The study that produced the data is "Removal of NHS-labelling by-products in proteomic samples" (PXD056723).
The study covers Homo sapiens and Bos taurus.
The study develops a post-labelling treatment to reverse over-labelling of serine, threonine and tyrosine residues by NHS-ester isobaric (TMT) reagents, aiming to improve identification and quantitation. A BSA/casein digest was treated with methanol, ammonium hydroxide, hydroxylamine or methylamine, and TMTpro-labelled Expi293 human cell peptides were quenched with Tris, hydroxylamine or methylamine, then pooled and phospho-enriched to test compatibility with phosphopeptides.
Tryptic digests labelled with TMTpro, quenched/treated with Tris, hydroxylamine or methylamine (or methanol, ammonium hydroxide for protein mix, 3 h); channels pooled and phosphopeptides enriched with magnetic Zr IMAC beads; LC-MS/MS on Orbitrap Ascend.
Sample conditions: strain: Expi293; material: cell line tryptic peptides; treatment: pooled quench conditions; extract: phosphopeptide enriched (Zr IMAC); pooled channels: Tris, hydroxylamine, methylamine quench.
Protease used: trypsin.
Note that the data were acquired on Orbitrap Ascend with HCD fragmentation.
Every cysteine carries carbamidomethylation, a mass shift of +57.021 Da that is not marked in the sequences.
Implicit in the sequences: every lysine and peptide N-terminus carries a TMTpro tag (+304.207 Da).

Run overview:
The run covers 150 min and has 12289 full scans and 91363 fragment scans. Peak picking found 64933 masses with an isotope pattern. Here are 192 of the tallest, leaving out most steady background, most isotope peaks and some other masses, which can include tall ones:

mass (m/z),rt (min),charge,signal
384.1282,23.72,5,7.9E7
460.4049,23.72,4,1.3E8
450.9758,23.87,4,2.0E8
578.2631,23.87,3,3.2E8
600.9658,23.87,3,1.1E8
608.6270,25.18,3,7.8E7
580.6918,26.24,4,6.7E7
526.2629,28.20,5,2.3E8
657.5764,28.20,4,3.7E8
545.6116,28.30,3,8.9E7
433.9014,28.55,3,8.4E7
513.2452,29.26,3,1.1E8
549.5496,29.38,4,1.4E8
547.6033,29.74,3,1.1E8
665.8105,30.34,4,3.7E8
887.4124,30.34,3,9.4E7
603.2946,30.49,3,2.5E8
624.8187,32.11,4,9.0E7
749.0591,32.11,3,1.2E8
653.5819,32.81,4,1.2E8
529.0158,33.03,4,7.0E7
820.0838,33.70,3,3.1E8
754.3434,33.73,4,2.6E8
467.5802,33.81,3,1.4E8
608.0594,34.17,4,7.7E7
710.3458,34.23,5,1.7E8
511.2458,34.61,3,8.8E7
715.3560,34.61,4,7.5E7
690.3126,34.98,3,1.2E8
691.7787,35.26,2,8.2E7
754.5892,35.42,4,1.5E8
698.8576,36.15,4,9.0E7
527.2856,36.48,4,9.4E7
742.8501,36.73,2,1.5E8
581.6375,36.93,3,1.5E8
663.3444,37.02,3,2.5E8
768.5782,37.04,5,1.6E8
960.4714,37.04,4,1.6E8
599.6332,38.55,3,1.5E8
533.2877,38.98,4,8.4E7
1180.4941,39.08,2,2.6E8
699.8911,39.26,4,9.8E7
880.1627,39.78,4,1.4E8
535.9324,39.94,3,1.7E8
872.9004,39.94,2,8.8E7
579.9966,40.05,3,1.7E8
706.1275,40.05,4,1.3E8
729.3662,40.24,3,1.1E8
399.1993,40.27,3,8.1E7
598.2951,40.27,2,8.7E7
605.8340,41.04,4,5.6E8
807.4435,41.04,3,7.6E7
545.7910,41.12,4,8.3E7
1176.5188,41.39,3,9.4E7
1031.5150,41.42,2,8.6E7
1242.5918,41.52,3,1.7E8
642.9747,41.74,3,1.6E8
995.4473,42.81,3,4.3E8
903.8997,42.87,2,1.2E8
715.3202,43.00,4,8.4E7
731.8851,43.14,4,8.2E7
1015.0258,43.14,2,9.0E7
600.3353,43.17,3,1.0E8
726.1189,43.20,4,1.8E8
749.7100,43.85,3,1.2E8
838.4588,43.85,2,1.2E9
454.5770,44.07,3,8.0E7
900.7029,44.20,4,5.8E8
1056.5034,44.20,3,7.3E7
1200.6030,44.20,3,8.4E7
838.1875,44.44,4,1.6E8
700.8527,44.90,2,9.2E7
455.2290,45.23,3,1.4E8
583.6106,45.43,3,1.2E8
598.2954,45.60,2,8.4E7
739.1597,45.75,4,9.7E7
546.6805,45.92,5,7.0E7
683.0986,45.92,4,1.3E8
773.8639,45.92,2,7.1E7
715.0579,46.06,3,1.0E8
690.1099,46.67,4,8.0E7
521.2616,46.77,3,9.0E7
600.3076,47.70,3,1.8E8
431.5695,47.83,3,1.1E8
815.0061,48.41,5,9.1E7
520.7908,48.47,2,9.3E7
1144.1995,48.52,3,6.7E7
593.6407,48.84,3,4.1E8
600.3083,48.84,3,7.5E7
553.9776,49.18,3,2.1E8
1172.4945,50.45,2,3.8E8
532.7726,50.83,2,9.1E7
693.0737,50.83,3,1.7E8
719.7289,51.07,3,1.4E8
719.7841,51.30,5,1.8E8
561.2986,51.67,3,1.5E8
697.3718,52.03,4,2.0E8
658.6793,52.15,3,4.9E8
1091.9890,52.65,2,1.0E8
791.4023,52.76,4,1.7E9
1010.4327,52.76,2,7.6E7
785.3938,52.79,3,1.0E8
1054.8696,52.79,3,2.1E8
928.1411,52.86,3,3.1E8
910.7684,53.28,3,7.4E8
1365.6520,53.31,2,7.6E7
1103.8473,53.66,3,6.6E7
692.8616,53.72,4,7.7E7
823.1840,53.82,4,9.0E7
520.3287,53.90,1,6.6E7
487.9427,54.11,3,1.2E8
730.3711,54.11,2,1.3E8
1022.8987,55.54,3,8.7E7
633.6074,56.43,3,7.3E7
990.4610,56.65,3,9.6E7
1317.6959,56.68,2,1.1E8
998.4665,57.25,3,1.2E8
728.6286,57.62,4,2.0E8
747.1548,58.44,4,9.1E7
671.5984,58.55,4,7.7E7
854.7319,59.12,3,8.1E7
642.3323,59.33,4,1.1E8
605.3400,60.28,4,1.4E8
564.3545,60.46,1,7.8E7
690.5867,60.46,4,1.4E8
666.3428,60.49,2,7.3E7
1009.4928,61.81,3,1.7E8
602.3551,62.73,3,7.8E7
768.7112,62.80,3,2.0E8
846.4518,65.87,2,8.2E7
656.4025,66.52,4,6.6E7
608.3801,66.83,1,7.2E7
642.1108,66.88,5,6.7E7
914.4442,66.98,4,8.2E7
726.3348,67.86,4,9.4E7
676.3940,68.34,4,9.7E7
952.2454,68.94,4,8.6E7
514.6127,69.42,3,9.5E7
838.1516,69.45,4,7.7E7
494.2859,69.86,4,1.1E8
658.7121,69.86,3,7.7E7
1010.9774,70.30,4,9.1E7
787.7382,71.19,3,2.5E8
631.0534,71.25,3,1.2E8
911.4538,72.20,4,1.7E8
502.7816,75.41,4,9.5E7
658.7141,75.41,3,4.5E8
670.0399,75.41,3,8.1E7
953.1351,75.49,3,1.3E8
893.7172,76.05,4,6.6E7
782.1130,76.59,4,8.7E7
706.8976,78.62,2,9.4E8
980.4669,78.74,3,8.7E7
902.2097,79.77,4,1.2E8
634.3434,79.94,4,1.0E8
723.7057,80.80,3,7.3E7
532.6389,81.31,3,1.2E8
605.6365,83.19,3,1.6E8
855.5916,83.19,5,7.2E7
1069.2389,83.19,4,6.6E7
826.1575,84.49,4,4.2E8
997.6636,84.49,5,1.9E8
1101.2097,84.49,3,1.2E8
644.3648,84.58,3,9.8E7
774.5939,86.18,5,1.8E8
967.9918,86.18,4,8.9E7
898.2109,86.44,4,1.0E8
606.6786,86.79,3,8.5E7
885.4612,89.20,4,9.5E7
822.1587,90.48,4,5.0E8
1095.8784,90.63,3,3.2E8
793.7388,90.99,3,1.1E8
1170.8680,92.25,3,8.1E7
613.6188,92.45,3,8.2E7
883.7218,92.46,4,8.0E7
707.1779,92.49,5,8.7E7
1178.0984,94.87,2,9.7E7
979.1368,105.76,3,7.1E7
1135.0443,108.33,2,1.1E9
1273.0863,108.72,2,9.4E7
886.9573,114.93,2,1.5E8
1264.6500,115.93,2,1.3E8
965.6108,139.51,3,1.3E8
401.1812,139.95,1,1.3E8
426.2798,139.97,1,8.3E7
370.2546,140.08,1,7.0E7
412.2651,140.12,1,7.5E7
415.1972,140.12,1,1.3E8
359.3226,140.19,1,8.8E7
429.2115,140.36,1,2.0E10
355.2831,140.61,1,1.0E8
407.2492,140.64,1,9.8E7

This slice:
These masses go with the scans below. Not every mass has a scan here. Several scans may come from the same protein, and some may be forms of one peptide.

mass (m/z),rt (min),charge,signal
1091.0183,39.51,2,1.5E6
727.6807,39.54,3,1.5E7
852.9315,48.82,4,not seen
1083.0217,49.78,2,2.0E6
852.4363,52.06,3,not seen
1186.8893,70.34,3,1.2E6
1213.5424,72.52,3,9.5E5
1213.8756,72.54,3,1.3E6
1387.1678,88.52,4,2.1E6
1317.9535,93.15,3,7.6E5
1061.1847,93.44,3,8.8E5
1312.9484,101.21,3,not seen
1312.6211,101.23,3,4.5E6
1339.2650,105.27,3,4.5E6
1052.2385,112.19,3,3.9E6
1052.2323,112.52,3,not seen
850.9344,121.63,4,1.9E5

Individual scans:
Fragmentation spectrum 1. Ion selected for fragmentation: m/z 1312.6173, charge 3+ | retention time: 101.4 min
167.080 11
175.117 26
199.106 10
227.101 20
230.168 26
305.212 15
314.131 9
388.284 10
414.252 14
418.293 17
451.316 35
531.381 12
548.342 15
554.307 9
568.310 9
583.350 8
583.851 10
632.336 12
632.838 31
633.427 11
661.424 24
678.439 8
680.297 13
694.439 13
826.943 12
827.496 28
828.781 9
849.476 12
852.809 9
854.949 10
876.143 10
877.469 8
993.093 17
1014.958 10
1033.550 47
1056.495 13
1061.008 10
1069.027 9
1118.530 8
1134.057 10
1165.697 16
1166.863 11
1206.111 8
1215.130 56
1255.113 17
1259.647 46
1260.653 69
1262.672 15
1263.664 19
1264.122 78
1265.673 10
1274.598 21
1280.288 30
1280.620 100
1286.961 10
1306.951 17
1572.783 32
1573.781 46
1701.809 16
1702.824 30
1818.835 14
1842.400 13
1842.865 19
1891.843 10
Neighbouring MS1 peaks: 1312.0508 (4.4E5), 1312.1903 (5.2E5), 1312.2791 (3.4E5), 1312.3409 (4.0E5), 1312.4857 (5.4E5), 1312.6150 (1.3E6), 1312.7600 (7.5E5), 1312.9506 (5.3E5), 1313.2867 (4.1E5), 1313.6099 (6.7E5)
First choice: SRIPS(+79.97)PLQPEMQ(+0.98)GTPDDEPSEPEPSPSTLIYR, moderate; SRIPS(+79.97)PLQPEMQGTPDDEPSEPEPSPSTLIYR with an M+1 precursor, very low
The extra dalton could be deamidation or an isotope peak.
Peak labels under the best match:
167.080 11 ?
175.117 26 y1
199.106 10 ?
227.101 20 ?
230.168 26 ?
305.212 15 cleaved tag
314.131 9 internal-TPD
388.284 10 ?
414.252 14 b5-H3PO4^2
418.293 17 ?
451.316 35 ?
531.381 12 ?
548.342 15 b2
554.307 9 ?
568.310 9 b7^2
583.350 8 b8-H3PO4^2
583.851 10 b8-H3PO4^2 isotope
632.336 12 b8^2
632.838 31 ?
633.427 11 a3
661.424 24 b3
678.439 8 ?
680.297 13 ?
694.439 13 ?
826.943 12 ?
827.496 28 b5-H3PO4
828.781 9 ?
849.476 12 y7
852.809 9 ?
854.949 10 b13-H3PO4^2
876.143 10 ?
877.469 8 ?
993.093 17 ?
1014.958 10 y18^2
1033.550 47 y9
1056.495 13 y19-H2O^2
1061.008 10 ?
1069.027 9 b17-H3PO4^2
1118.530 8 ?
1134.057 10 ?
1165.697 16 b8-H3PO4
1166.863 11 ?
1206.111 8 ?
1215.130 56 ?
1255.113 17 ?
1259.647 46 y11
1260.653 69 y11 isotope
1262.672 15 ?
1263.664 19 b8
1264.122 78 ?
1265.673 10 ?
1274.598 21 ?
1280.288 30 ?
1280.620 100 ?
1286.961 10 ?
1306.951 17 p-NH3^3
1572.783 32 y14
1573.781 46 y14 isotope
1701.809 16 y15
1702.824 30 y15 isotope
1818.835 14 ?
1842.400 13 ?
1842.865 19 ?
1891.843 10 ?

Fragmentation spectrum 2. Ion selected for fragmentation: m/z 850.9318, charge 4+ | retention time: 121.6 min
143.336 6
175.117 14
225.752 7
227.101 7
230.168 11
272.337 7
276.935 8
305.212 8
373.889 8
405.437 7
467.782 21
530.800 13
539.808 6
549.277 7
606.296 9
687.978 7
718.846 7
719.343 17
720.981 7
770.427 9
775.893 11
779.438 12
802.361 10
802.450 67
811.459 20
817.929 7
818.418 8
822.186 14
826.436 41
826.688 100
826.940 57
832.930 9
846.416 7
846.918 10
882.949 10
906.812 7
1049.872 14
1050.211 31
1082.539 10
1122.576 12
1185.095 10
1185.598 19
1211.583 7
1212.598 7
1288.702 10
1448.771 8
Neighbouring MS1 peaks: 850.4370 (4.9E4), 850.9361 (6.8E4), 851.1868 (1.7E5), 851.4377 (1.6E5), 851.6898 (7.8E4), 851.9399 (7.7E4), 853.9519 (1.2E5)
First choice: ERDSASFNPELLTHILDGS(+79.97)PEKTR, high
Peak labels:
143.336 6 ?
175.117 14 y1
225.752 7 ?
227.101 7 ?
230.168 11 ?
272.337 7 ?
276.935 8 ?
305.212 8 cleaved tag
373.889 8 ?
405.437 7 ?
467.782 21 y5^2
530.800 13 y7-H3PO4^2
539.808 6 ?
549.277 7 b7^2
606.296 9 b8^2
687.978 7 ?
718.846 7 ?
719.343 17 b10^2
720.981 7 ?
770.427 9 ?
775.893 11 b11^2
779.438 12 ?
802.361 10 ?
802.450 67 ?
811.459 20 ?
817.929 7 ?
818.418 8 ?
822.186 14 ?
826.436 41 p-H3PO4^4
826.688 100 p-H3PO4^4 isotope
826.940 57 p-H3PO4^4 2nd isotope
832.930 9 ?
846.416 7 b5-NH3
846.918 10 ?
882.949 10 b13^2
906.812 7 ?
1049.872 14 ?
1050.211 31 ?
1082.539 10 ?
1122.576 12 ?
1185.095 10 b19-H3PO4^2
1185.598 19 b19-H3PO4^2 isotope
1211.583 7 b8
1212.598 7 ?
1288.702 10 y9-H3PO4
1448.771 8 ?

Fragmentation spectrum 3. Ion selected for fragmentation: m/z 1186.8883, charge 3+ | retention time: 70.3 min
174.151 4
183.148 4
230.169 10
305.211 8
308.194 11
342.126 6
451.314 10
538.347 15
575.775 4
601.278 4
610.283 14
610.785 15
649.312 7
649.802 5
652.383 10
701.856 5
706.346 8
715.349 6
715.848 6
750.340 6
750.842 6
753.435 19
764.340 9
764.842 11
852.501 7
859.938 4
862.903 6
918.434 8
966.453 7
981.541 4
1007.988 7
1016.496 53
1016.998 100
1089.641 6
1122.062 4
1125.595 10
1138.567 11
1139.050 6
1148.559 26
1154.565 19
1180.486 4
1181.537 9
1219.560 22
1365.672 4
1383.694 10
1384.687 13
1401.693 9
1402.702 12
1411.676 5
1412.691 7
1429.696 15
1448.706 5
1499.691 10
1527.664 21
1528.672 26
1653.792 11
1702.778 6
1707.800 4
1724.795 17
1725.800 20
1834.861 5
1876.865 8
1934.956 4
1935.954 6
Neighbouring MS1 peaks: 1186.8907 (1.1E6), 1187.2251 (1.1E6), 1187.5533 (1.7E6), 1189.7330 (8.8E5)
First choice: ERECSPSS(+79.97)PLPPLPEDEEGSEVTNSK, high
Peak labels:
174.151 4 ?
183.148 4 ?
230.169 10 ?
305.211 8 cleaved tag
308.194 11 internal-PLP
342.126 6 internal-PED
451.314 10 y1
538.347 15 y2
575.775 4 b7^2
601.278 4 ?
610.283 14 b8-H3PO4^2
610.785 15 b8-H3PO4^2 isotope
649.312 7 internal-PPLPED
649.802 5 ?
652.383 10 y3
701.856 5 ?
706.346 8 ?
715.349 6 b10-H3PO4^2
715.848 6 b10-H3PO4^2 isotope
750.340 6 ?
750.842 6 ?
753.435 19 y4
764.340 9 b10^2
764.842 11 b10^2 isotope
852.501 7 y5
859.938 4 ?
862.903 6 y13^2
918.434 8 ?
966.453 7 b5
981.541 4 y6
1007.988 7 y16-NH3^2
1016.496 53 y16^2
1016.998 100 y16^2 isotope
1089.641 6 ?
1122.062 4 ?
1125.595 10 y8
1138.567 11 ?
1139.050 6 ?
1148.559 26 ?
1154.565 19 ?
1180.486 4 ?
1181.537 9 ?
1219.560 22 b8-H3PO4
1365.672 4 y10-H2O
1383.694 10 y10
1384.687 13 y10 isotope
1401.693 9 ?
1402.702 12 ?
1411.676 5 ?
1412.691 7 ?
1429.696 15 b10-H3PO4
1448.706 5 ?
1499.691 10 ?
1527.664 21 b10
1528.672 26 b10 isotope
1653.792 11 ?
1702.778 6 ?
1707.800 4 ?
1724.795 17 y13
1725.800 20 y13 isotope
1834.861 5 b13
1876.865 8 ?
1934.956 4 y15
1935.954 6 y15 isotope

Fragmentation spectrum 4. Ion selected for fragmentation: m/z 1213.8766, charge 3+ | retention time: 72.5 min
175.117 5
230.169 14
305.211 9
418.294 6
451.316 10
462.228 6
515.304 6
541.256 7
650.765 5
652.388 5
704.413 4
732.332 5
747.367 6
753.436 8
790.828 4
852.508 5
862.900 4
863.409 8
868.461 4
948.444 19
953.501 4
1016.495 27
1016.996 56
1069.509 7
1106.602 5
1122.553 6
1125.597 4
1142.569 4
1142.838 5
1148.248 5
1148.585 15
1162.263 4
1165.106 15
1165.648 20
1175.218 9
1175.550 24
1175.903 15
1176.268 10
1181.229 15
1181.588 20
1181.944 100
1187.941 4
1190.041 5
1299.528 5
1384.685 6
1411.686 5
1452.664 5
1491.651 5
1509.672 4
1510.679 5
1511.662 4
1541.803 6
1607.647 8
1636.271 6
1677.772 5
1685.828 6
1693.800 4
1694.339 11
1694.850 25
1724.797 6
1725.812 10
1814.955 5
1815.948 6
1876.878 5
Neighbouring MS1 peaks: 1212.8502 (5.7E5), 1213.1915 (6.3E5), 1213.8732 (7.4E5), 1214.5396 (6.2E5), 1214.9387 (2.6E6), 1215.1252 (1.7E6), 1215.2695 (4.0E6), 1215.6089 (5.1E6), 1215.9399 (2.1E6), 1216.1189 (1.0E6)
First choice: ERECS(+79.97)PSS(+79.97)PLPPLPEDEEGSEVTNSK with an M+1 precursor, moderate; ERECS(+79.97)PS(+79.97)SPLPPLPEDEEGSEVTNSK with an M+1 precursor, very low; ERECSPS(+79.97)S(+79.97)PLPPLPEDEEGSEVTNSK with an M+1 precursor, very low
The site of the modification is ambiguous.
Peak labels under the best match:
175.117 5 ?
230.169 14 ?
305.211 9 cleaved tag
418.294 6 ?
451.316 10 y1
462.228 6 ?
515.304 6 ?
541.256 7 ?
650.765 5 ?
652.388 5 y3
704.413 4 ?
732.332 5 ?
747.367 6 ?
753.436 8 y4
790.828 4 ?
852.508 5 y5
862.900 4 y13^2
863.409 8 y13^2 isotope
868.461 4 ?
948.444 19 b5-H3PO4
953.501 4 ?
1016.495 27 y16^2
1016.996 56 y16^2 isotope
1069.509 7 ?
1106.602 5 ?
1122.553 6 ?
1125.597 4 y8
1142.569 4 ?
1142.838 5 ?
1148.248 5 ?
1148.585 15 ?
1162.263 4 ?
1165.106 15 ?
1165.648 20 ?
1175.218 9 ?
1175.550 24 ?
1175.903 15 ?
1176.268 10 ?
1181.229 15 ?
1181.588 20 ?
1181.944 100 ?
1187.941 4 ?
1190.041 5 ?
1299.528 5 b8-H3PO4
1384.685 6 ?
1411.686 5 ?
1452.664 5 ?
1491.651 5 ?
1509.672 4 b10-H3PO4
1510.679 5 b10-H3PO4 isotope
1511.662 4 ?
1541.803 6 ?
1607.647 8 b10
1636.271 6 ?
1677.772 5 ?
1685.828 6 ?
1693.800 4 ?
1694.339 11 ?
1694.850 25 ?
1724.797 6 y13
1725.812 10 y13 isotope
1814.955 5 ?
1815.948 6 ?
1876.878 5 ?

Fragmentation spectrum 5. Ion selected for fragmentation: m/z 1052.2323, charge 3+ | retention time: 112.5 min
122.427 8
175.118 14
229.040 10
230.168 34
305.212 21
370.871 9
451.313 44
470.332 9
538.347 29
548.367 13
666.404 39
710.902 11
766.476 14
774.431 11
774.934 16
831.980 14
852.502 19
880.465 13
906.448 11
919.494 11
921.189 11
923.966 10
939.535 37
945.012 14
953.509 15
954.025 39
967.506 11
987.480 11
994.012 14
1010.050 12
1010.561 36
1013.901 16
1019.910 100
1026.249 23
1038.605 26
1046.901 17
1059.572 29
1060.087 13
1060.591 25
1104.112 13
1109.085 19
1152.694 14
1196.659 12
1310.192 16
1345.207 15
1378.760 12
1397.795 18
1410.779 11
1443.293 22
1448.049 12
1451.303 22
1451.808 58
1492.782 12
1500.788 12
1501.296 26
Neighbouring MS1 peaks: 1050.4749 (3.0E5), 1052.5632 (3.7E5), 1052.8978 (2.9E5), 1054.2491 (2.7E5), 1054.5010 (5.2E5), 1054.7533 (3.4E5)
First choice: GVS(+79.97)QEKEAQISSAIVSSVQSK, moderate; GVSQEKEAQISS(+79.97)AIVSSVQSK, very low; GVSQEKEAQIS(+79.97)SAIVSSVQSK, very low
The site of the modification is ambiguous.
Peak labels under the best match:
122.427 8 ?
175.118 14 ?
229.040 10 ?
230.168 34 ?
305.212 21 cleaved tag
370.871 9 ?
451.313 44 y1
470.332 9 ?
538.347 29 y2
548.367 13 ?
666.404 39 y3
710.902 11 ?
766.476 14 ?
774.431 11 b9-H3PO4^2
774.934 16 b9-H3PO4^2 isotope
831.980 14 ?
852.502 19 y5
880.465 13 ?
906.448 11 ?
919.494 11 ?
921.189 11 ?
923.966 10 ?
939.535 37 y6
945.012 14 ?
953.509 15 ?
954.025 39 ?
967.506 11 ?
987.480 11 ?
994.012 14 ?
1010.050 12 ?
1010.561 36 ?
1013.901 16 ?
1019.910 100 ?
1026.249 23 ?
1038.605 26 y7
1046.901 17 ?
1059.572 29 ?
1060.087 13 ?
1060.591 25 ?
1104.112 13 ?
1109.085 19 ?
1152.694 14 ?
1196.659 12 ?
1310.192 16 ?
1345.207 15 ?
1378.760 12 ?
1397.795 18 ?
1410.779 11 ?
1443.293 22 ?
1448.049 12 ?
1451.303 22 ?
1451.808 58 ?
1492.782 12 ?
1500.788 12 ?
1501.296 26 ?

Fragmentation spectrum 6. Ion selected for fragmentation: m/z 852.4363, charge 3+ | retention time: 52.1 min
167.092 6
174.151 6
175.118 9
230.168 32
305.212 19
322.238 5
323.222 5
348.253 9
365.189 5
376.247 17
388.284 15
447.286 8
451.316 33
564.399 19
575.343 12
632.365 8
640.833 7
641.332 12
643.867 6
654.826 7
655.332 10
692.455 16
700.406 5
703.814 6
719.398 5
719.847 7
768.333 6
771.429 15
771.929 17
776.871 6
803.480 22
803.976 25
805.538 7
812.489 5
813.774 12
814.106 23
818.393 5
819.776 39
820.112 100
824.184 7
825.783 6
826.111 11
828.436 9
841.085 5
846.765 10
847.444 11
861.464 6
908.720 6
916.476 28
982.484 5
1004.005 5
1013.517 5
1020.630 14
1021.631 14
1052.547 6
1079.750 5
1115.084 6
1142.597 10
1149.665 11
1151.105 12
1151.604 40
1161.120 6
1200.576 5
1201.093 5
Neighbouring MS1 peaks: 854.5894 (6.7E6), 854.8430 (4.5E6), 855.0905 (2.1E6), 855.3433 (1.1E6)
First choice: AAQGSQS(+79.97)PTGHEGGTIQLK, very high
Peak labels:
167.092 6 ?
174.151 6 ?
175.118 9 ?
230.168 32 ?
305.212 19 cleaved tag
322.238 5 ?
323.222 5 ?
348.253 9 a1
365.189 5 ?
376.247 17 b1
388.284 15 ?
447.286 8 b2
451.316 33 y1
564.399 19 y2
575.343 12 b3
632.365 8 b4
640.833 7 ?
641.332 12 ?
643.867 6 y9^2
654.826 7 b11-H3PO4^2
655.332 10 b11-H3PO4^2 isotope
692.455 16 y3
700.406 5 ?
703.814 6 b11^2
719.398 5 b5
719.847 7 ?
768.333 6 b12^2
771.429 15 y12^2
771.929 17 y12^2 isotope
776.871 6 ?
803.480 22 ?
803.976 25 ?
805.538 7 y4
812.489 5 ?
813.774 12 ?
814.106 23 ?
818.393 5 ?
819.776 39 p-H3PO4^3
820.112 100 p-H3PO4^3 isotope
824.184 7 ?
825.783 6 ?
826.111 11 ?
828.436 9 ?
841.085 5 ?
846.765 10 p-NH3^3
847.444 11 b6
861.464 6 ?
908.720 6 ?
916.476 28 b7-H3PO4
982.484 5 y16-NH3^2
1004.005 5 b18-H3PO4^2
1013.517 5 b8-H3PO4
1020.630 14 y7
1021.631 14 y7 isotope
1052.547 6 ?
1079.750 5 ?
1115.084 6 ?
1142.597 10 ?
1149.665 11 y8
1151.105 12 ?
1151.604 40 ?
1161.120 6 ?
1200.576 5 ?
1201.093 5 ?

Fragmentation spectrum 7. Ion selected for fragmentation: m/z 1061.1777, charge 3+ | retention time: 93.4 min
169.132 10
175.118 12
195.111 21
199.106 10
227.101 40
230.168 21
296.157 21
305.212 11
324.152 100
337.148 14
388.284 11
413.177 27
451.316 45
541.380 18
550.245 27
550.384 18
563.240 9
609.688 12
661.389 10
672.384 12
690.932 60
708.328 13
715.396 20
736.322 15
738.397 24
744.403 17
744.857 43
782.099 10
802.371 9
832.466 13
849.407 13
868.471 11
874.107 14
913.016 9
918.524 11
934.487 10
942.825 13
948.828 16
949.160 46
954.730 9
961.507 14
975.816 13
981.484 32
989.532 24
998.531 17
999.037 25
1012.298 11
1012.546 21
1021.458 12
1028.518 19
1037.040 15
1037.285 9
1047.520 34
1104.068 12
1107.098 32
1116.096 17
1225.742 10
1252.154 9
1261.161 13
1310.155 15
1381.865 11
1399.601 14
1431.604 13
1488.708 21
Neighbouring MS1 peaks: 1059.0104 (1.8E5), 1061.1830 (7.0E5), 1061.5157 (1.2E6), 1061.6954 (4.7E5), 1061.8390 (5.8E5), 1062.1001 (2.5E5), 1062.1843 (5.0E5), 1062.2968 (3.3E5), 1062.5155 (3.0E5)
First choice: unidentified

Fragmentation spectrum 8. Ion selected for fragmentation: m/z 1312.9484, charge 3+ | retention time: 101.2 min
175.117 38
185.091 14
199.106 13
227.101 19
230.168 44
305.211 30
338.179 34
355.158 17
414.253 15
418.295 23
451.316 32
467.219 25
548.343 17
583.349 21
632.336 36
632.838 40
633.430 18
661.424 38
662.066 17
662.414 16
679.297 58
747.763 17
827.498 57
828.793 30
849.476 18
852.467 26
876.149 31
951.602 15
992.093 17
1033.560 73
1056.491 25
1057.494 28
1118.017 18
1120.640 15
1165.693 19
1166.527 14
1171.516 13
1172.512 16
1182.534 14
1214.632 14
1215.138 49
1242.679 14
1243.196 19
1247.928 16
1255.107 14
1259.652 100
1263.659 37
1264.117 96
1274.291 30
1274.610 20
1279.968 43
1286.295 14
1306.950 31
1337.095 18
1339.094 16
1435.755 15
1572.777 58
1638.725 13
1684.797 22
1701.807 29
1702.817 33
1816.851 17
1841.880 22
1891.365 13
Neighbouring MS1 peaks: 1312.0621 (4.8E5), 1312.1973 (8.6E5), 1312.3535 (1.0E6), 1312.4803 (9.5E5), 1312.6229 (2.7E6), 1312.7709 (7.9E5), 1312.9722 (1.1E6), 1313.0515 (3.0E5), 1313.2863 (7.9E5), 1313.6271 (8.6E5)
First choice: SRIPS(+79.97)PLQPEMQ(+0.98)GTPDDEPSEPEPSPSTLIYR with an M+1 precursor, high
Peak labels:
175.117 38 y1
185.091 14 internal-PS
199.106 13 internal-TP
227.101 19 internal-PE
230.168 44 ?
305.211 30 cleaved tag
338.179 34 y2
355.158 17 internal-QPE
414.253 15 b5-H3PO4^2
418.295 23 ?
451.316 32 ?
467.219 25 ?
548.343 17 b2
583.349 21 b8-H3PO4^2
632.336 36 b8^2
632.838 40 b8^2 isotope
633.430 18 a3
661.424 38 b3
662.066 17 ?
662.414 16 ?
679.297 58 ?
747.763 17 ?
827.498 57 b5-H3PO4
828.793 30 ?
849.476 18 y7
852.467 26 ?
876.149 31 ?
951.602 15 ?
992.093 17 ?
1033.560 73 y9
1056.491 25 y19-H2O^2
1057.494 28 ?
1118.017 18 b17^2
1120.640 15 ?
1165.693 19 b8-H3PO4
1166.527 14 ?
1171.516 13 ?
1172.512 16 ?
1182.534 14 b18^2
1214.632 14 ?
1215.138 49 ?
1242.679 14 ?
1243.196 19 ?
1247.928 16 ?
1255.107 14 ?
1259.652 100 y11
1263.659 37 b8
1264.117 96 ?
1274.291 30 ?
1274.610 20 ?
1279.968 43 ?
1286.295 14 ?
1306.950 31 p-NH3^3
1337.095 18 y24^2
1339.094 16 b21^2
1435.755 15 ?
1572.777 58 y14
1638.725 13 ?
1684.797 22 y15-NH3
1701.807 29 y15
1702.817 33 y15 isotope
1816.851 17 y16
1841.880 22 ?
1891.365 13 ?

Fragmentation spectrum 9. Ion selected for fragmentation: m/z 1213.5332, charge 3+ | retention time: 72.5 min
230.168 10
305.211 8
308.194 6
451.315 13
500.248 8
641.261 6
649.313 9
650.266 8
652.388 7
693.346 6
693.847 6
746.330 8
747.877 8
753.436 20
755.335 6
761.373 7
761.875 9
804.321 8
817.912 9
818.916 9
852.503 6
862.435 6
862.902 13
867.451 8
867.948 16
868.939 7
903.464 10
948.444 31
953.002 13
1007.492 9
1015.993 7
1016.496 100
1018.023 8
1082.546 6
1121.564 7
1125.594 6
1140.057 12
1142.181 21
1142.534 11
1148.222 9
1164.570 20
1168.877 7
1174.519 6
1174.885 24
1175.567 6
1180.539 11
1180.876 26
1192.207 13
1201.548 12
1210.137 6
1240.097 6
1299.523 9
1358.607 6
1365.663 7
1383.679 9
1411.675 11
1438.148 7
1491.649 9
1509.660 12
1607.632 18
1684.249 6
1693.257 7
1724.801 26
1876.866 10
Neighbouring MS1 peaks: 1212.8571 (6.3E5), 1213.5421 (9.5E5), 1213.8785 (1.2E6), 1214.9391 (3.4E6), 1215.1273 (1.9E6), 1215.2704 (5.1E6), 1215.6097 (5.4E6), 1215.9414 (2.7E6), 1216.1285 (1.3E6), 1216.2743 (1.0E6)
Relative to scan 3, the neutral mass is about 79.93 Da heavier. Recurring here: scan 3's y3, y4, y5, y8, y10, y13, y13^2 and y16^2. Shifted by that mass, divided by the ion's charge: that scan's b10 to 1607.632, b10^2 to 804.321.
First choice: ERECS(+79.97)PSS(+79.97)PLPPLPEDEEGSEVTNSK, moderate; ERECS(+79.97)PS(+79.97)SPLPPLPEDEEGSEVTNSK, very low; ERECSPS(+79.97)S(+79.97)PLPPLPEDEEGSEVTNSK, very low
The site of the modification is ambiguous.
Peak labels under the best match:
230.168 10 ?
305.211 8 cleaved tag
308.194 6 internal-PLP
451.315 13 y1
500.248 8 ?
641.261 6 ?
649.313 9 internal-PPLPED
650.266 8 b8-H3PO4^2
652.388 7 y3
693.346 6 ?
693.847 6 ?
746.330 8 ?
747.877 8 ?
753.436 20 y4
755.335 6 b10-H3PO4^2
761.373 7 ?
761.875 9 ?
804.321 8 b10^2
817.912 9 ?
818.916 9 ?
852.503 6 y5
862.435 6 ?
862.902 13 y13^2
867.451 8 ?
867.948 16 ?
868.939 7 ?
903.464 10 ?
948.444 31 b5-H3PO4
953.002 13 ?
1007.492 9 y16-H2O^2
1015.993 7 ?
1016.496 100 y16^2
1018.023 8 ?
1082.546 6 ?
1121.564 7 y18^2
1125.594 6 y8
1140.057 12 ?
1142.181 21 ?
1142.534 11 ?
1148.222 9 ?
1164.570 20 ?
1168.877 7 ?
1174.519 6 ?
1174.885 24 ?
1175.567 6 ?
1180.539 11 ?
1180.876 26 p-H3PO4^3
1192.207 13 ?
1201.548 12 ?
1210.137 6 ?
1240.097 6 ?
1299.523 9 b8-H3PO4
1358.607 6 ?
1365.663 7 y10-H2O
1383.679 9 y10
1411.675 11 ?
1438.148 7 ?
1491.649 9 ?
1509.660 12 b10-H3PO4
1607.632 18 b10
1684.249 6 ?
1693.257 7 ?
1724.801 26 y13
1876.866 10 ?

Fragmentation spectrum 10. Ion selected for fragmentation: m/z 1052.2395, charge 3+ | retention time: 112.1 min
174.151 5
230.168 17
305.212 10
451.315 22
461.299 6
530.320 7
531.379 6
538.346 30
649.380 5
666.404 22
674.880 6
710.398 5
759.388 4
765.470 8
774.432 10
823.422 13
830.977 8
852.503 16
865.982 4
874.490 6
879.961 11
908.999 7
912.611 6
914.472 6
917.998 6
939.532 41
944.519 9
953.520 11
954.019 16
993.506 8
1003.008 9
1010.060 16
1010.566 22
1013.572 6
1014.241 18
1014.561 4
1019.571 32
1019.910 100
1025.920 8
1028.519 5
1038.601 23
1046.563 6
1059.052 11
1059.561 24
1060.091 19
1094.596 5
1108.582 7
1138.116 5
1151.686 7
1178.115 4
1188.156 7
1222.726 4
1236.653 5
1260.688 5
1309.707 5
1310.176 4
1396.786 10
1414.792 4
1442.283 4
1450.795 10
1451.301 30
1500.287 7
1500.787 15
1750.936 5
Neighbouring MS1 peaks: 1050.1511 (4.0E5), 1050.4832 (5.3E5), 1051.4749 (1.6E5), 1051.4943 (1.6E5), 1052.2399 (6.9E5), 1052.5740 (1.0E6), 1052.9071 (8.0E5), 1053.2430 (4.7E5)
First choice: GVS(+79.97)QEKEAQISSAIVSSVQSK, very high
Peak labels:
174.151 5 ?
230.168 17 ?
305.212 10 cleaved tag
451.315 22 y1
461.299 6 b2
530.320 7 b3-H3PO4
531.379 6 ?
538.346 30 y2
649.380 5 y3-NH3
666.404 22 y3
674.880 6 b7-H3PO4^2
710.398 5 b8-H3PO4^2
759.388 4 b8^2
765.470 8 y4
774.432 10 b9-H3PO4^2
823.422 13 b9^2
830.977 8 b10-H3PO4^2
852.503 16 y5
865.982 4 ?
874.490 6 b11-H3PO4^2
879.961 11 b10^2
908.999 7 ?
912.611 6 ?
914.472 6 b11-H2O^2
917.998 6 b12-H3PO4^2
939.532 41 y6
944.519 9 ?
953.520 11 b13-H3PO4^2
954.019 16 b13-H3PO4^2 isotope
993.506 8 b13-H2O^2
1003.008 9 ?
1010.060 16 b14-H3PO4^2
1010.566 22 b14-H3PO4^2 isotope
1013.572 6 ?
1014.241 18 ?
1014.561 4 ?
1019.571 32 p-H3PO4^3
1019.910 100 p-H3PO4^3 isotope
1025.920 8 ?
1028.519 5 ?
1038.601 23 y7
1046.563 6 p-NH3^3
1059.052 11 b14^2
1059.561 24 b14^2 isotope
1060.091 19 ?
1094.596 5 ?
1108.582 7 b15^2
1138.116 5 ?
1151.686 7 y8
1178.115 4 ?
1188.156 7 ?
1222.726 4 y9
1236.653 5 ?
1260.688 5 ?
1309.707 5 ?
1310.176 4 ?
1396.786 10 y11
1414.792 4 ?
1442.283 4 ?
1450.795 10 ?
1451.301 30 ?
1500.287 7 ?
1500.787 15 ?
1750.936 5 ?

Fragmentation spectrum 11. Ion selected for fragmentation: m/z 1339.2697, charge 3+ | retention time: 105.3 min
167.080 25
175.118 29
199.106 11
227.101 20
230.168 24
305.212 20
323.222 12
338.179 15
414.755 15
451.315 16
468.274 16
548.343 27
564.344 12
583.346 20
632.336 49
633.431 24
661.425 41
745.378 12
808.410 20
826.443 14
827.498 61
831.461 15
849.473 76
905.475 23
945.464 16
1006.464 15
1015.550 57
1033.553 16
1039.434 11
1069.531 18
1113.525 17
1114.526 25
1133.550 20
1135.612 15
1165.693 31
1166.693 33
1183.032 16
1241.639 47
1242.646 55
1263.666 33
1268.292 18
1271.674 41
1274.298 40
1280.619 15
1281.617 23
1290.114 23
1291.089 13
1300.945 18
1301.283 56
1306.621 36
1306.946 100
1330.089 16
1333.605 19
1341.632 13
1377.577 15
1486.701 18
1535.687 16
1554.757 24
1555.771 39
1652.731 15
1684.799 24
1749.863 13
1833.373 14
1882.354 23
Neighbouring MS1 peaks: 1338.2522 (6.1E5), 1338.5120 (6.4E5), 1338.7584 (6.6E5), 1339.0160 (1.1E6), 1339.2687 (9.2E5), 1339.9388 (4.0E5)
First choice: SRIPS(+79.97)PLQPEMQ(+0.98)GTPDDEPSEPEPS(+79.97)PSTLIYR, high
Peak labels:
167.080 25 ?
175.118 29 y1
199.106 11 internal-TP
227.101 20 internal-PE
230.168 24 ?
305.212 20 cleaved tag
323.222 12 ?
338.179 15 y2
414.755 15 ?
451.315 16 ?
468.274 16 ?
548.343 27 b2
564.344 12 y4
583.346 20 b8-H3PO4^2
632.336 49 b8^2
633.431 24 a3
661.425 41 b3
745.378 12 b10^2
808.410 20 ?
826.443 14 b12-H3PO4^2
827.498 61 b5-H3PO4
831.461 15 y7-H2O
849.473 76 y7
905.475 23 b14-H3PO4^2
945.464 16 b14-H2O^2
1006.464 15 ?
1015.550 57 y9-H3PO4
1033.553 16 ?
1039.434 11 ?
1069.531 18 ?
1113.525 17 y9
1114.526 25 ?
1133.550 20 b18-H3PO4^2
1135.612 15 b7
1165.693 31 b8-H3PO4
1166.693 33 b8-H3PO4 isotope
1183.032 16 ?
1241.639 47 y11-H3PO4
1242.646 55 y11-H3PO4 isotope
1263.666 33 b8
1268.292 18 ?
1271.674 41 ?
1274.298 40 ?
1280.619 15 ?
1281.617 23 ?
1290.114 23 b21-H3PO4^2
1291.089 13 ?
1300.945 18 ?
1301.283 56 ?
1306.621 36 p-H3PO4^3
1306.946 100 p-H3PO4^3 isotope
1330.089 16 b21-H2O^2
1333.605 19 p-NH3^3
1341.632 13 ?
1377.577 15 ?
1486.701 18 ?
1535.687 16 ?
1554.757 24 y14-H3PO4
1555.771 39 y14-H3PO4 isotope
1652.731 15 y14
1684.799 24 ?
1749.863 13 ?
1833.373 14 ?
1882.354 23 ?

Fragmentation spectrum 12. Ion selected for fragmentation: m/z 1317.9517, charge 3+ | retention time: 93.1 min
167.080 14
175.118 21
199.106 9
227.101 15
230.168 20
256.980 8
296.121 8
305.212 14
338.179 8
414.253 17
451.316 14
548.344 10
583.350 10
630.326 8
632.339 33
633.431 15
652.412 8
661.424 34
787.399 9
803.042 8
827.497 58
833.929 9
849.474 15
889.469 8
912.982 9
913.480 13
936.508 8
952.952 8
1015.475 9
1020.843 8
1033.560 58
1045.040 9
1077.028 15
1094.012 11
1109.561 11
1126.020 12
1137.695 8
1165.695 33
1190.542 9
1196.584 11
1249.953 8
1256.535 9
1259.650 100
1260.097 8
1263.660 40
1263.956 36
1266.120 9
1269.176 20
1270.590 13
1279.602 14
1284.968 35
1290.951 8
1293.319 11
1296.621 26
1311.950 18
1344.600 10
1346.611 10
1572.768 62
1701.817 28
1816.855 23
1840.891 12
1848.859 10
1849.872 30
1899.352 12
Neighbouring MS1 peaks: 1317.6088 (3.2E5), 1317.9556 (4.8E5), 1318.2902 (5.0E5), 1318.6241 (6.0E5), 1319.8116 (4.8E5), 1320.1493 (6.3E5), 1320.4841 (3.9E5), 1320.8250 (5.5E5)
First choice: SRIPS(+79.97)PLQPEM(+15.99)QGTPDDEPSEPEPSPSTLIYR with an M+1 precursor, moderate; SRIPS(+79.97)PLQPEM(+15.99)Q(+0.98)GTPDDEPSEPEPSPSTLIYR, very low
The extra dalton could be deamidation or an isotope peak.
Peak labels under the best match:
167.080 14 ?
175.118 21 y1
199.106 9 internal-TP
227.101 15 internal-PE
230.168 20 ?
256.980 8 ?
296.121 8 ?
305.212 14 cleaved tag
338.179 8 y2
414.253 17 b5-H3PO4^2
451.316 14 ?
548.344 10 b2
583.350 10 b8-H3PO4^2
630.326 8 y11^2
632.339 33 b8^2
633.431 15 a3
652.412 8 ?
661.424 34 b3
787.399 9 ?
803.042 8 ?
827.497 58 b5-H3PO4
833.929 9 b12-H3PO4^2
849.474 15 y7
889.469 8 ?
912.982 9 b14-H3PO4^2
913.480 13 b14-H3PO4^2 isotope
936.508 8 y8
952.952 8 b14-H2O^2
1015.475 9 ?
1020.843 8 ?
1033.560 58 y9
1045.040 9 ?
1077.028 15 ?
1094.012 11 y20^2
1109.561 11 ?
1126.020 12 ?
1137.695 8 ?
1165.695 33 b8-H3PO4
1190.542 9 ?
1196.584 11 ?
1249.953 8 ?
1256.535 9 ?
1259.650 100 y11
1260.097 8 ?
1263.660 40 b8
1263.956 36 ?
1266.120 9 ?
1269.176 20 ?
1270.590 13 ?
1279.602 14 ?
1284.968 35 p-H3PO4^3
1290.951 8 ?
1293.319 11 ?
1296.621 26 ?
1311.950 18 p-NH3^3
1344.600 10 y24^2
1346.611 10 b21^2
1572.768 62 y14
1701.817 28 y15
1816.855 23 y16
1840.891 12 ?
1848.859 10 ?
1849.872 30 ?
1899.352 12 ?

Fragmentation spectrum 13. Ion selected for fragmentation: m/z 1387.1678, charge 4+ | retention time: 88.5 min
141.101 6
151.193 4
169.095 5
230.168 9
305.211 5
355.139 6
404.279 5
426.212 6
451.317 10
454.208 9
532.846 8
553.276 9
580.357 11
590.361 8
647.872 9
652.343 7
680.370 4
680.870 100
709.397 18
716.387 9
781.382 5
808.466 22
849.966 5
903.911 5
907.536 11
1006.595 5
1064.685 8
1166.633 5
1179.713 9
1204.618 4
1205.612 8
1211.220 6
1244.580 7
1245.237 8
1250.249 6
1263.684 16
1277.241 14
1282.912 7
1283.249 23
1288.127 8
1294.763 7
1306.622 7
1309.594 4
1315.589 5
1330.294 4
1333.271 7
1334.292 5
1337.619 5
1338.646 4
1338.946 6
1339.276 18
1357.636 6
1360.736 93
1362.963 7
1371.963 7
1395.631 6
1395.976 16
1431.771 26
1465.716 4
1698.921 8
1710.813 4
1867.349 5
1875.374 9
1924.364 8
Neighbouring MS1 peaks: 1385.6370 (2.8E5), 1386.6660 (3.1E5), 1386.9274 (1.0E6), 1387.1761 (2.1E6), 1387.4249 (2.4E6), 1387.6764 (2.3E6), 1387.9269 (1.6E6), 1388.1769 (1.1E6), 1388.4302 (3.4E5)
First choice: VKLDDDS(+79.97)DDDEESKEGQESSSSAANTNPAVAPPCVVVEEK with an M+1 precursor, very low; VKLDDDS(+79.97)DDDEESKEGQESSSSAAN(+0.98)TNPAVAPPCVVVEEK, very low; VKLDDDS(+79.97)DDDEESKEGQESSSSAANTN(+0.98)PAVAPPCVVVEEK, very low; VKLDDDS(+79.97)DDDEESKEGQ(+0.98)ESSSSAANTNPAVAPPCVVVEEK, very low
The extra dalton could be deamidation or an isotope peak.
Peak labels under the best match:
141.101 6 internal-PA-CO
151.193 4 ?
169.095 5 internal-PA
230.168 9 ?
305.211 5 cleaved tag
355.139 6 internal-PPC
404.279 5 b1
426.212 6 ?
451.317 10 y1
454.208 9 internal-PPCV
532.846 8 b4^2
553.276 9 internal-PPCVV
580.357 11 y2
590.361 8 b5^2
647.872 9 b6^2
652.343 7 internal-PPCVVV
680.370 4 ?
680.870 100 y9^2
709.397 18 y3
716.387 9 y10^2
781.382 5 ?
808.466 22 y4
849.966 5 y13^2
903.911 5 b10^2
907.536 11 y5
1006.595 5 y6
1064.685 8 b4
1166.633 5 y7
1179.713 9 b5
1204.618 4 ?
1205.612 8 ?
1211.220 6 b25^3
1244.580 7 ?
1245.237 8 ?
1250.249 6 ?
1263.684 16 y8
1277.241 14 ?
1282.912 7 b27^3
1283.249 23 b27^3 isotope
1288.127 8 ?
1294.763 7 ?
1306.622 7 ?
1309.594 4 ?
1315.589 5 ?
1330.294 4 ?
1333.271 7 ?
1334.292 5 ?
1337.619 5 ?
1338.646 4 ?
1338.946 6 b29^3
1339.276 18 b29^3 isotope
1357.636 6 ?
1360.736 93 y9
1362.963 7 ?
1371.963 7 b30^3
1395.631 6 b31^3
1395.976 16 b31^3 isotope
1431.771 26 y10
1465.716 4 ?
1698.921 8 y13
1710.813 4 ?
1867.349 5 ?
1875.374 9 ?
1924.364 8 ?

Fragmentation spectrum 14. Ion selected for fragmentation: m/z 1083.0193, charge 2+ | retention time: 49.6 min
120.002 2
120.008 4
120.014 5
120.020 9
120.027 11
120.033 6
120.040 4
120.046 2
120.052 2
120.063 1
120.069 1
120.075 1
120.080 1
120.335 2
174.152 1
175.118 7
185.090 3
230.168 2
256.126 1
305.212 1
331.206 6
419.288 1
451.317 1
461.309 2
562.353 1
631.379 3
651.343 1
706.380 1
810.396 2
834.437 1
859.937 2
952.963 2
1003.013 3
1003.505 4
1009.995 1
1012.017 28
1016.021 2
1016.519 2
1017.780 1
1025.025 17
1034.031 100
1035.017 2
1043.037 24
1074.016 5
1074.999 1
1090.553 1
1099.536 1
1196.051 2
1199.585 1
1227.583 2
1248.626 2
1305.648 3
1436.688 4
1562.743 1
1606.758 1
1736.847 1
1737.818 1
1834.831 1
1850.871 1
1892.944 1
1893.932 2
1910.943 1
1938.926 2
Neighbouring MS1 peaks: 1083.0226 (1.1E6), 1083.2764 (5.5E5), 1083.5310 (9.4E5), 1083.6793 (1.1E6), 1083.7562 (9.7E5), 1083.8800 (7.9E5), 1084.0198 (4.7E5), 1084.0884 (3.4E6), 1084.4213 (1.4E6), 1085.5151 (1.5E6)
First choice: RTS(+79.97)MGGTQQQFVEGVR, high; RT(+79.97)SMGGTQQQFVEGVR, very low
The site of the modification is ambiguous.
Peak labels under the best match:
120.002 2 ?
120.008 4 ?
120.014 5 ?
120.020 9 ?
120.027 11 ?
120.033 6 ?
120.040 4 ?
120.046 2 ?
120.052 2 ?
120.063 1 ?
120.069 1 ?
120.075 1 ?
120.080 1 imm F
120.335 2 ?
174.152 1 ?
175.118 7 y1
185.090 3 ?
230.168 2 ?
256.126 1 ?
305.212 1 cleaved tag
331.206 6 y3
419.288 1 ?
451.317 1 ?
461.309 2 b1
562.353 1 b2
631.379 3 b3-H3PO4
651.343 1 ?
706.380 1 y6
810.396 2 ?
834.437 1 y7
859.937 2 ?
952.963 2 ?
1003.013 3 ?
1003.505 4 ?
1009.995 1 ?
1012.017 28 ?
1016.021 2 ?
1016.519 2 ?
1017.780 1 ?
1025.025 17 ?
1034.031 100 p-H3PO4^2
1035.017 2 ?
1043.037 24 ?
1074.016 5 p-H2O^2
1074.999 1 ?
1090.553 1 y9
1099.536 1 ?
1196.051 2 ?
1199.585 1 ?
1227.583 2 ?
1248.626 2 y11
1305.648 3 y12
1436.688 4 y13
1562.743 1 ?
1606.758 1 y15-H3PO4
1736.847 1 b13-H3PO4
1737.818 1 ?
1834.831 1 b13
1850.871 1 ?
1892.944 1 b15-H3PO4
1893.932 2 b15-H3PO4 isotope
1910.943 1 ?
1938.926 2 ?

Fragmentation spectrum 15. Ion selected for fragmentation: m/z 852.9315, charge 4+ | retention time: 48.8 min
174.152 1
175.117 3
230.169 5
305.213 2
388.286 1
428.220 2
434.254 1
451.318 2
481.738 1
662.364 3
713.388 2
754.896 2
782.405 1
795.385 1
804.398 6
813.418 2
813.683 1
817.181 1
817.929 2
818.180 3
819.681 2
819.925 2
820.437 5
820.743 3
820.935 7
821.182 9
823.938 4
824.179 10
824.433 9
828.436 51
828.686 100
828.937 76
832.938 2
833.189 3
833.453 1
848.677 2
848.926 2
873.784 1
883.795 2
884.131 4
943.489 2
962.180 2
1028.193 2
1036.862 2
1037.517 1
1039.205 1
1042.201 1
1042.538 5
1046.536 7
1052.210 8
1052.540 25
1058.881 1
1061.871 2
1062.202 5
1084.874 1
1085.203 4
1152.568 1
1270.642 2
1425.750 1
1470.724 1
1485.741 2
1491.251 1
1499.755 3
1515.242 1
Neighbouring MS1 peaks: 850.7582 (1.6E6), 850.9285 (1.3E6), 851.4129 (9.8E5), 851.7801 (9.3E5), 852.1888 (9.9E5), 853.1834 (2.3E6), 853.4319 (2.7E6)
First choice: ELDEKSDKQYAENYTRPS(+79.97)SR, low; ELDEKSDKQYAENYTRPSS(+79.97)R, very low; ELDEKSDKQYAENYT(+79.97)RPSSR, very low
The site of the modification is ambiguous.
Peak labels under the best match:
174.152 1 ?
175.117 3 y1
230.169 5 ?
305.213 2 cleaved tag
388.286 1 ?
428.220 2 y4-H3PO4
434.254 1 b1
451.318 2 ?
481.738 1 y8-H3PO4^2
662.364 3 b3
713.388 2 b7^2
754.896 2 ?
782.405 1 ?
795.385 1 ?
804.398 6 ?
813.418 2 ?
813.683 1 ?
817.181 1 ?
817.929 2 ?
818.180 3 ?
819.681 2 ?
819.925 2 ?
820.437 5 ?
820.743 3 ?
820.935 7 ?
821.182 9 ?
823.938 4 ?
824.179 10 ?
824.433 9 ?
828.436 51 p-H3PO4^4
828.686 100 p-H3PO4^4 isotope
828.937 76 p-H3PO4^4 2nd isotope
832.938 2 ?
833.189 3 ?
833.453 1 ?
848.677 2 p-NH3^4
848.926 2 p-NH3^4 isotope
873.784 1 ?
883.795 2 ?
884.131 4 ?
943.489 2 y13-H3PO4^2
962.180 2 ?
1028.193 2 ?
1036.862 2 ?
1037.517 1 ?
1039.205 1 ?
1042.201 1 ?
1042.538 5 ?
1046.536 7 ?
1052.210 8 ?
1052.540 25 ?
1058.881 1 ?
1061.871 2 ?
1062.202 5 ?
1084.874 1 ?
1085.203 4 ?
1152.568 1 ?
1270.642 2 ?
1425.750 1 b7
1470.724 1 ?
1485.741 2 ?
1491.251 1 ?
1499.755 3 ?
1515.242 1 ?

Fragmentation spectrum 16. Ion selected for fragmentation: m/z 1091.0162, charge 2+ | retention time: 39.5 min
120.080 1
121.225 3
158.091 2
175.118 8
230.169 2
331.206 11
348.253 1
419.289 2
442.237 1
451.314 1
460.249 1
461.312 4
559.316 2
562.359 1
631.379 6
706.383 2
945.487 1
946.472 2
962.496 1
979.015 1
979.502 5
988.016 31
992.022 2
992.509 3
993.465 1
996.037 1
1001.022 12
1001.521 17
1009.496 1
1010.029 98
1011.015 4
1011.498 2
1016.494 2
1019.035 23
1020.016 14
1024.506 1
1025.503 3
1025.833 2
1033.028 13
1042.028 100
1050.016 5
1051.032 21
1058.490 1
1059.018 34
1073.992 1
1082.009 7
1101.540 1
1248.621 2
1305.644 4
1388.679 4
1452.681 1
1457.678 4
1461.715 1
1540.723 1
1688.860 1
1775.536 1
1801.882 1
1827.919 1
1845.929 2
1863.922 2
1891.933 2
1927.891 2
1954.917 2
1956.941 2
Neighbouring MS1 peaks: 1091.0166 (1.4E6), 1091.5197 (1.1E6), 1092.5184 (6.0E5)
Relative to scan 14, this peptide measures about 15.99 Da heavier. Shared peaks include that scan's b1, b2, y1, y3, y6, y11 and y12. Moved by the same mass: that scan's y13 to 1452.681.
First choice: RTS(+79.97)M(+15.99)GGTQQQFVEGVR, very high
Peak labels:
120.080 1 imm F
121.225 3 ?
158.091 2 y1-NH3
175.118 8 y1
230.169 2 ?
331.206 11 y3
348.253 1 ?
419.289 2 ?
442.237 1 y4-H2O
451.314 1 ?
460.249 1 y4
461.312 4 b1
559.316 2 y5
562.359 1 b2
631.379 6 b3-H3PO4
706.383 2 y6
945.487 1 ?
946.472 2 ?
962.496 1 y8
979.015 1 ?
979.502 5 ?
988.016 31 ?
992.022 2 ?
992.509 3 ?
993.465 1 ?
996.037 1 ?
1001.022 12 ?
1001.521 17 ?
1009.496 1 ?
1010.029 98 ?
1011.015 4 ?
1011.498 2 ?
1016.494 2 ?
1019.035 23 ?
1020.016 14 ?
1024.506 1 ?
1025.503 3 ?
1025.833 2 ?
1033.028 13 ?
1042.028 100 p-H3PO4^2
1050.016 5 ?
1051.032 21 ?
1058.490 1 ?
1059.018 34 p-CH4SO^2
1073.992 1 ?
1082.009 7 p-H2O^2
1101.540 1 ?
1248.621 2 y11
1305.644 4 y12
1388.679 4 y13-CH4SO
1452.681 1 y13
1457.678 4 ?
1461.715 1 ?
1540.723 1 ?
1688.860 1 ?
1775.536 1 ?
1801.882 1 ?
1827.919 1 ?
1845.929 2 ?
1863.922 2 ?
1891.933 2 ?
1927.891 2 ?
1954.917 2 ?
1956.941 2 ?

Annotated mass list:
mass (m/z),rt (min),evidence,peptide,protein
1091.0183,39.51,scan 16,RTS(+79.97)M(+15.99)GGTQQQFVEGVR,CTNNB1
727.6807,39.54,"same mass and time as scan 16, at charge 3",RTS(+79.97)M(+15.99)GGTQQQFVEGVR,CTNNB1
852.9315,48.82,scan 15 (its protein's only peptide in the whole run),ELDEKSDKQYAENYTRPS(+79.97)SR (site uncertain),LRRFIP2 (rests on one peptide)
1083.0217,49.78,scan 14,RTS(+79.97)MGGTQQQFVEGVR (site uncertain),CTNNB1
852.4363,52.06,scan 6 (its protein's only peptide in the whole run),AAQGSQS(+79.97)PTGHEGGTIQLK,TRO (rests on one peptide)
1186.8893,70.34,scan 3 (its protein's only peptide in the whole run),ERECSPSS(+79.97)PLPPLPEDEEGSEVTNSK,LIN37 (rests on one peptide)
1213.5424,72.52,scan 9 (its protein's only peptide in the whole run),ERECS(+79.97)PSS(+79.97)PLPPLPEDEEGSEVTNSK (site uncertain),LIN37 (rests on one peptide)
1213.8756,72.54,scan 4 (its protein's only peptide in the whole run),ERECS(+79.97)PSS(+79.97)PLPPLPEDEEGSEVTNSK with an M+1 precursor (site uncertain),LIN37 (rests on one peptide)
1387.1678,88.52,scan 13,VKLDDDS(+79.97)DDDEESKEGQESSSSAANTNPAVAPPCVVVEEK with an M+1 precursor (only a guess),"SFSWAP, if the peptide is right"
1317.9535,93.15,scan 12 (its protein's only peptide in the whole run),SRIPS(+79.97)PLQPEM(+15.99)QGTPDDEPSEPEPSPSTLIYR with an M+1 precursor (uncertain),LIN37 (rests on one peptide)
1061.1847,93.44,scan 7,unknown,-
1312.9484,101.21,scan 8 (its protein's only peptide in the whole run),SRIPS(+79.97)PLQPEMQ(+0.98)GTPDDEPSEPEPSPSTLIYR with an M+1 precursor,LIN37 (rests on one peptide)
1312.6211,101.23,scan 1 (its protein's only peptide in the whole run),SRIPS(+79.97)PLQPEMQ(+0.98)GTPDDEPSEPEPSPSTLIYR (uncertain),LIN37 (rests on one peptide)
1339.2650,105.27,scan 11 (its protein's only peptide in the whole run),SRIPS(+79.97)PLQPEMQ(+0.98)GTPDDEPSEPEPS(+79.97)PSTLIYR,LIN37 (rests on one peptide)
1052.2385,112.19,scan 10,GVS(+79.97)QEKEAQISSAIVSSVQSK,SFSWAP
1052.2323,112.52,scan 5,GVS(+79.97)QEKEAQISSAIVSSVQSK (site uncertain),SFSWAP
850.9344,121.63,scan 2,ERDSASFNPELLTHILDGS(+79.97)PEKTR,ACOX1

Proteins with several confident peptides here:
- Scans 1, 3, 4, 8, 9, 11 and 12: 2 peptides of Protein lin-37 homolog (LIN37, Q96GY3). These scans cover residues 131-156 and 178-209 of its 246 residues.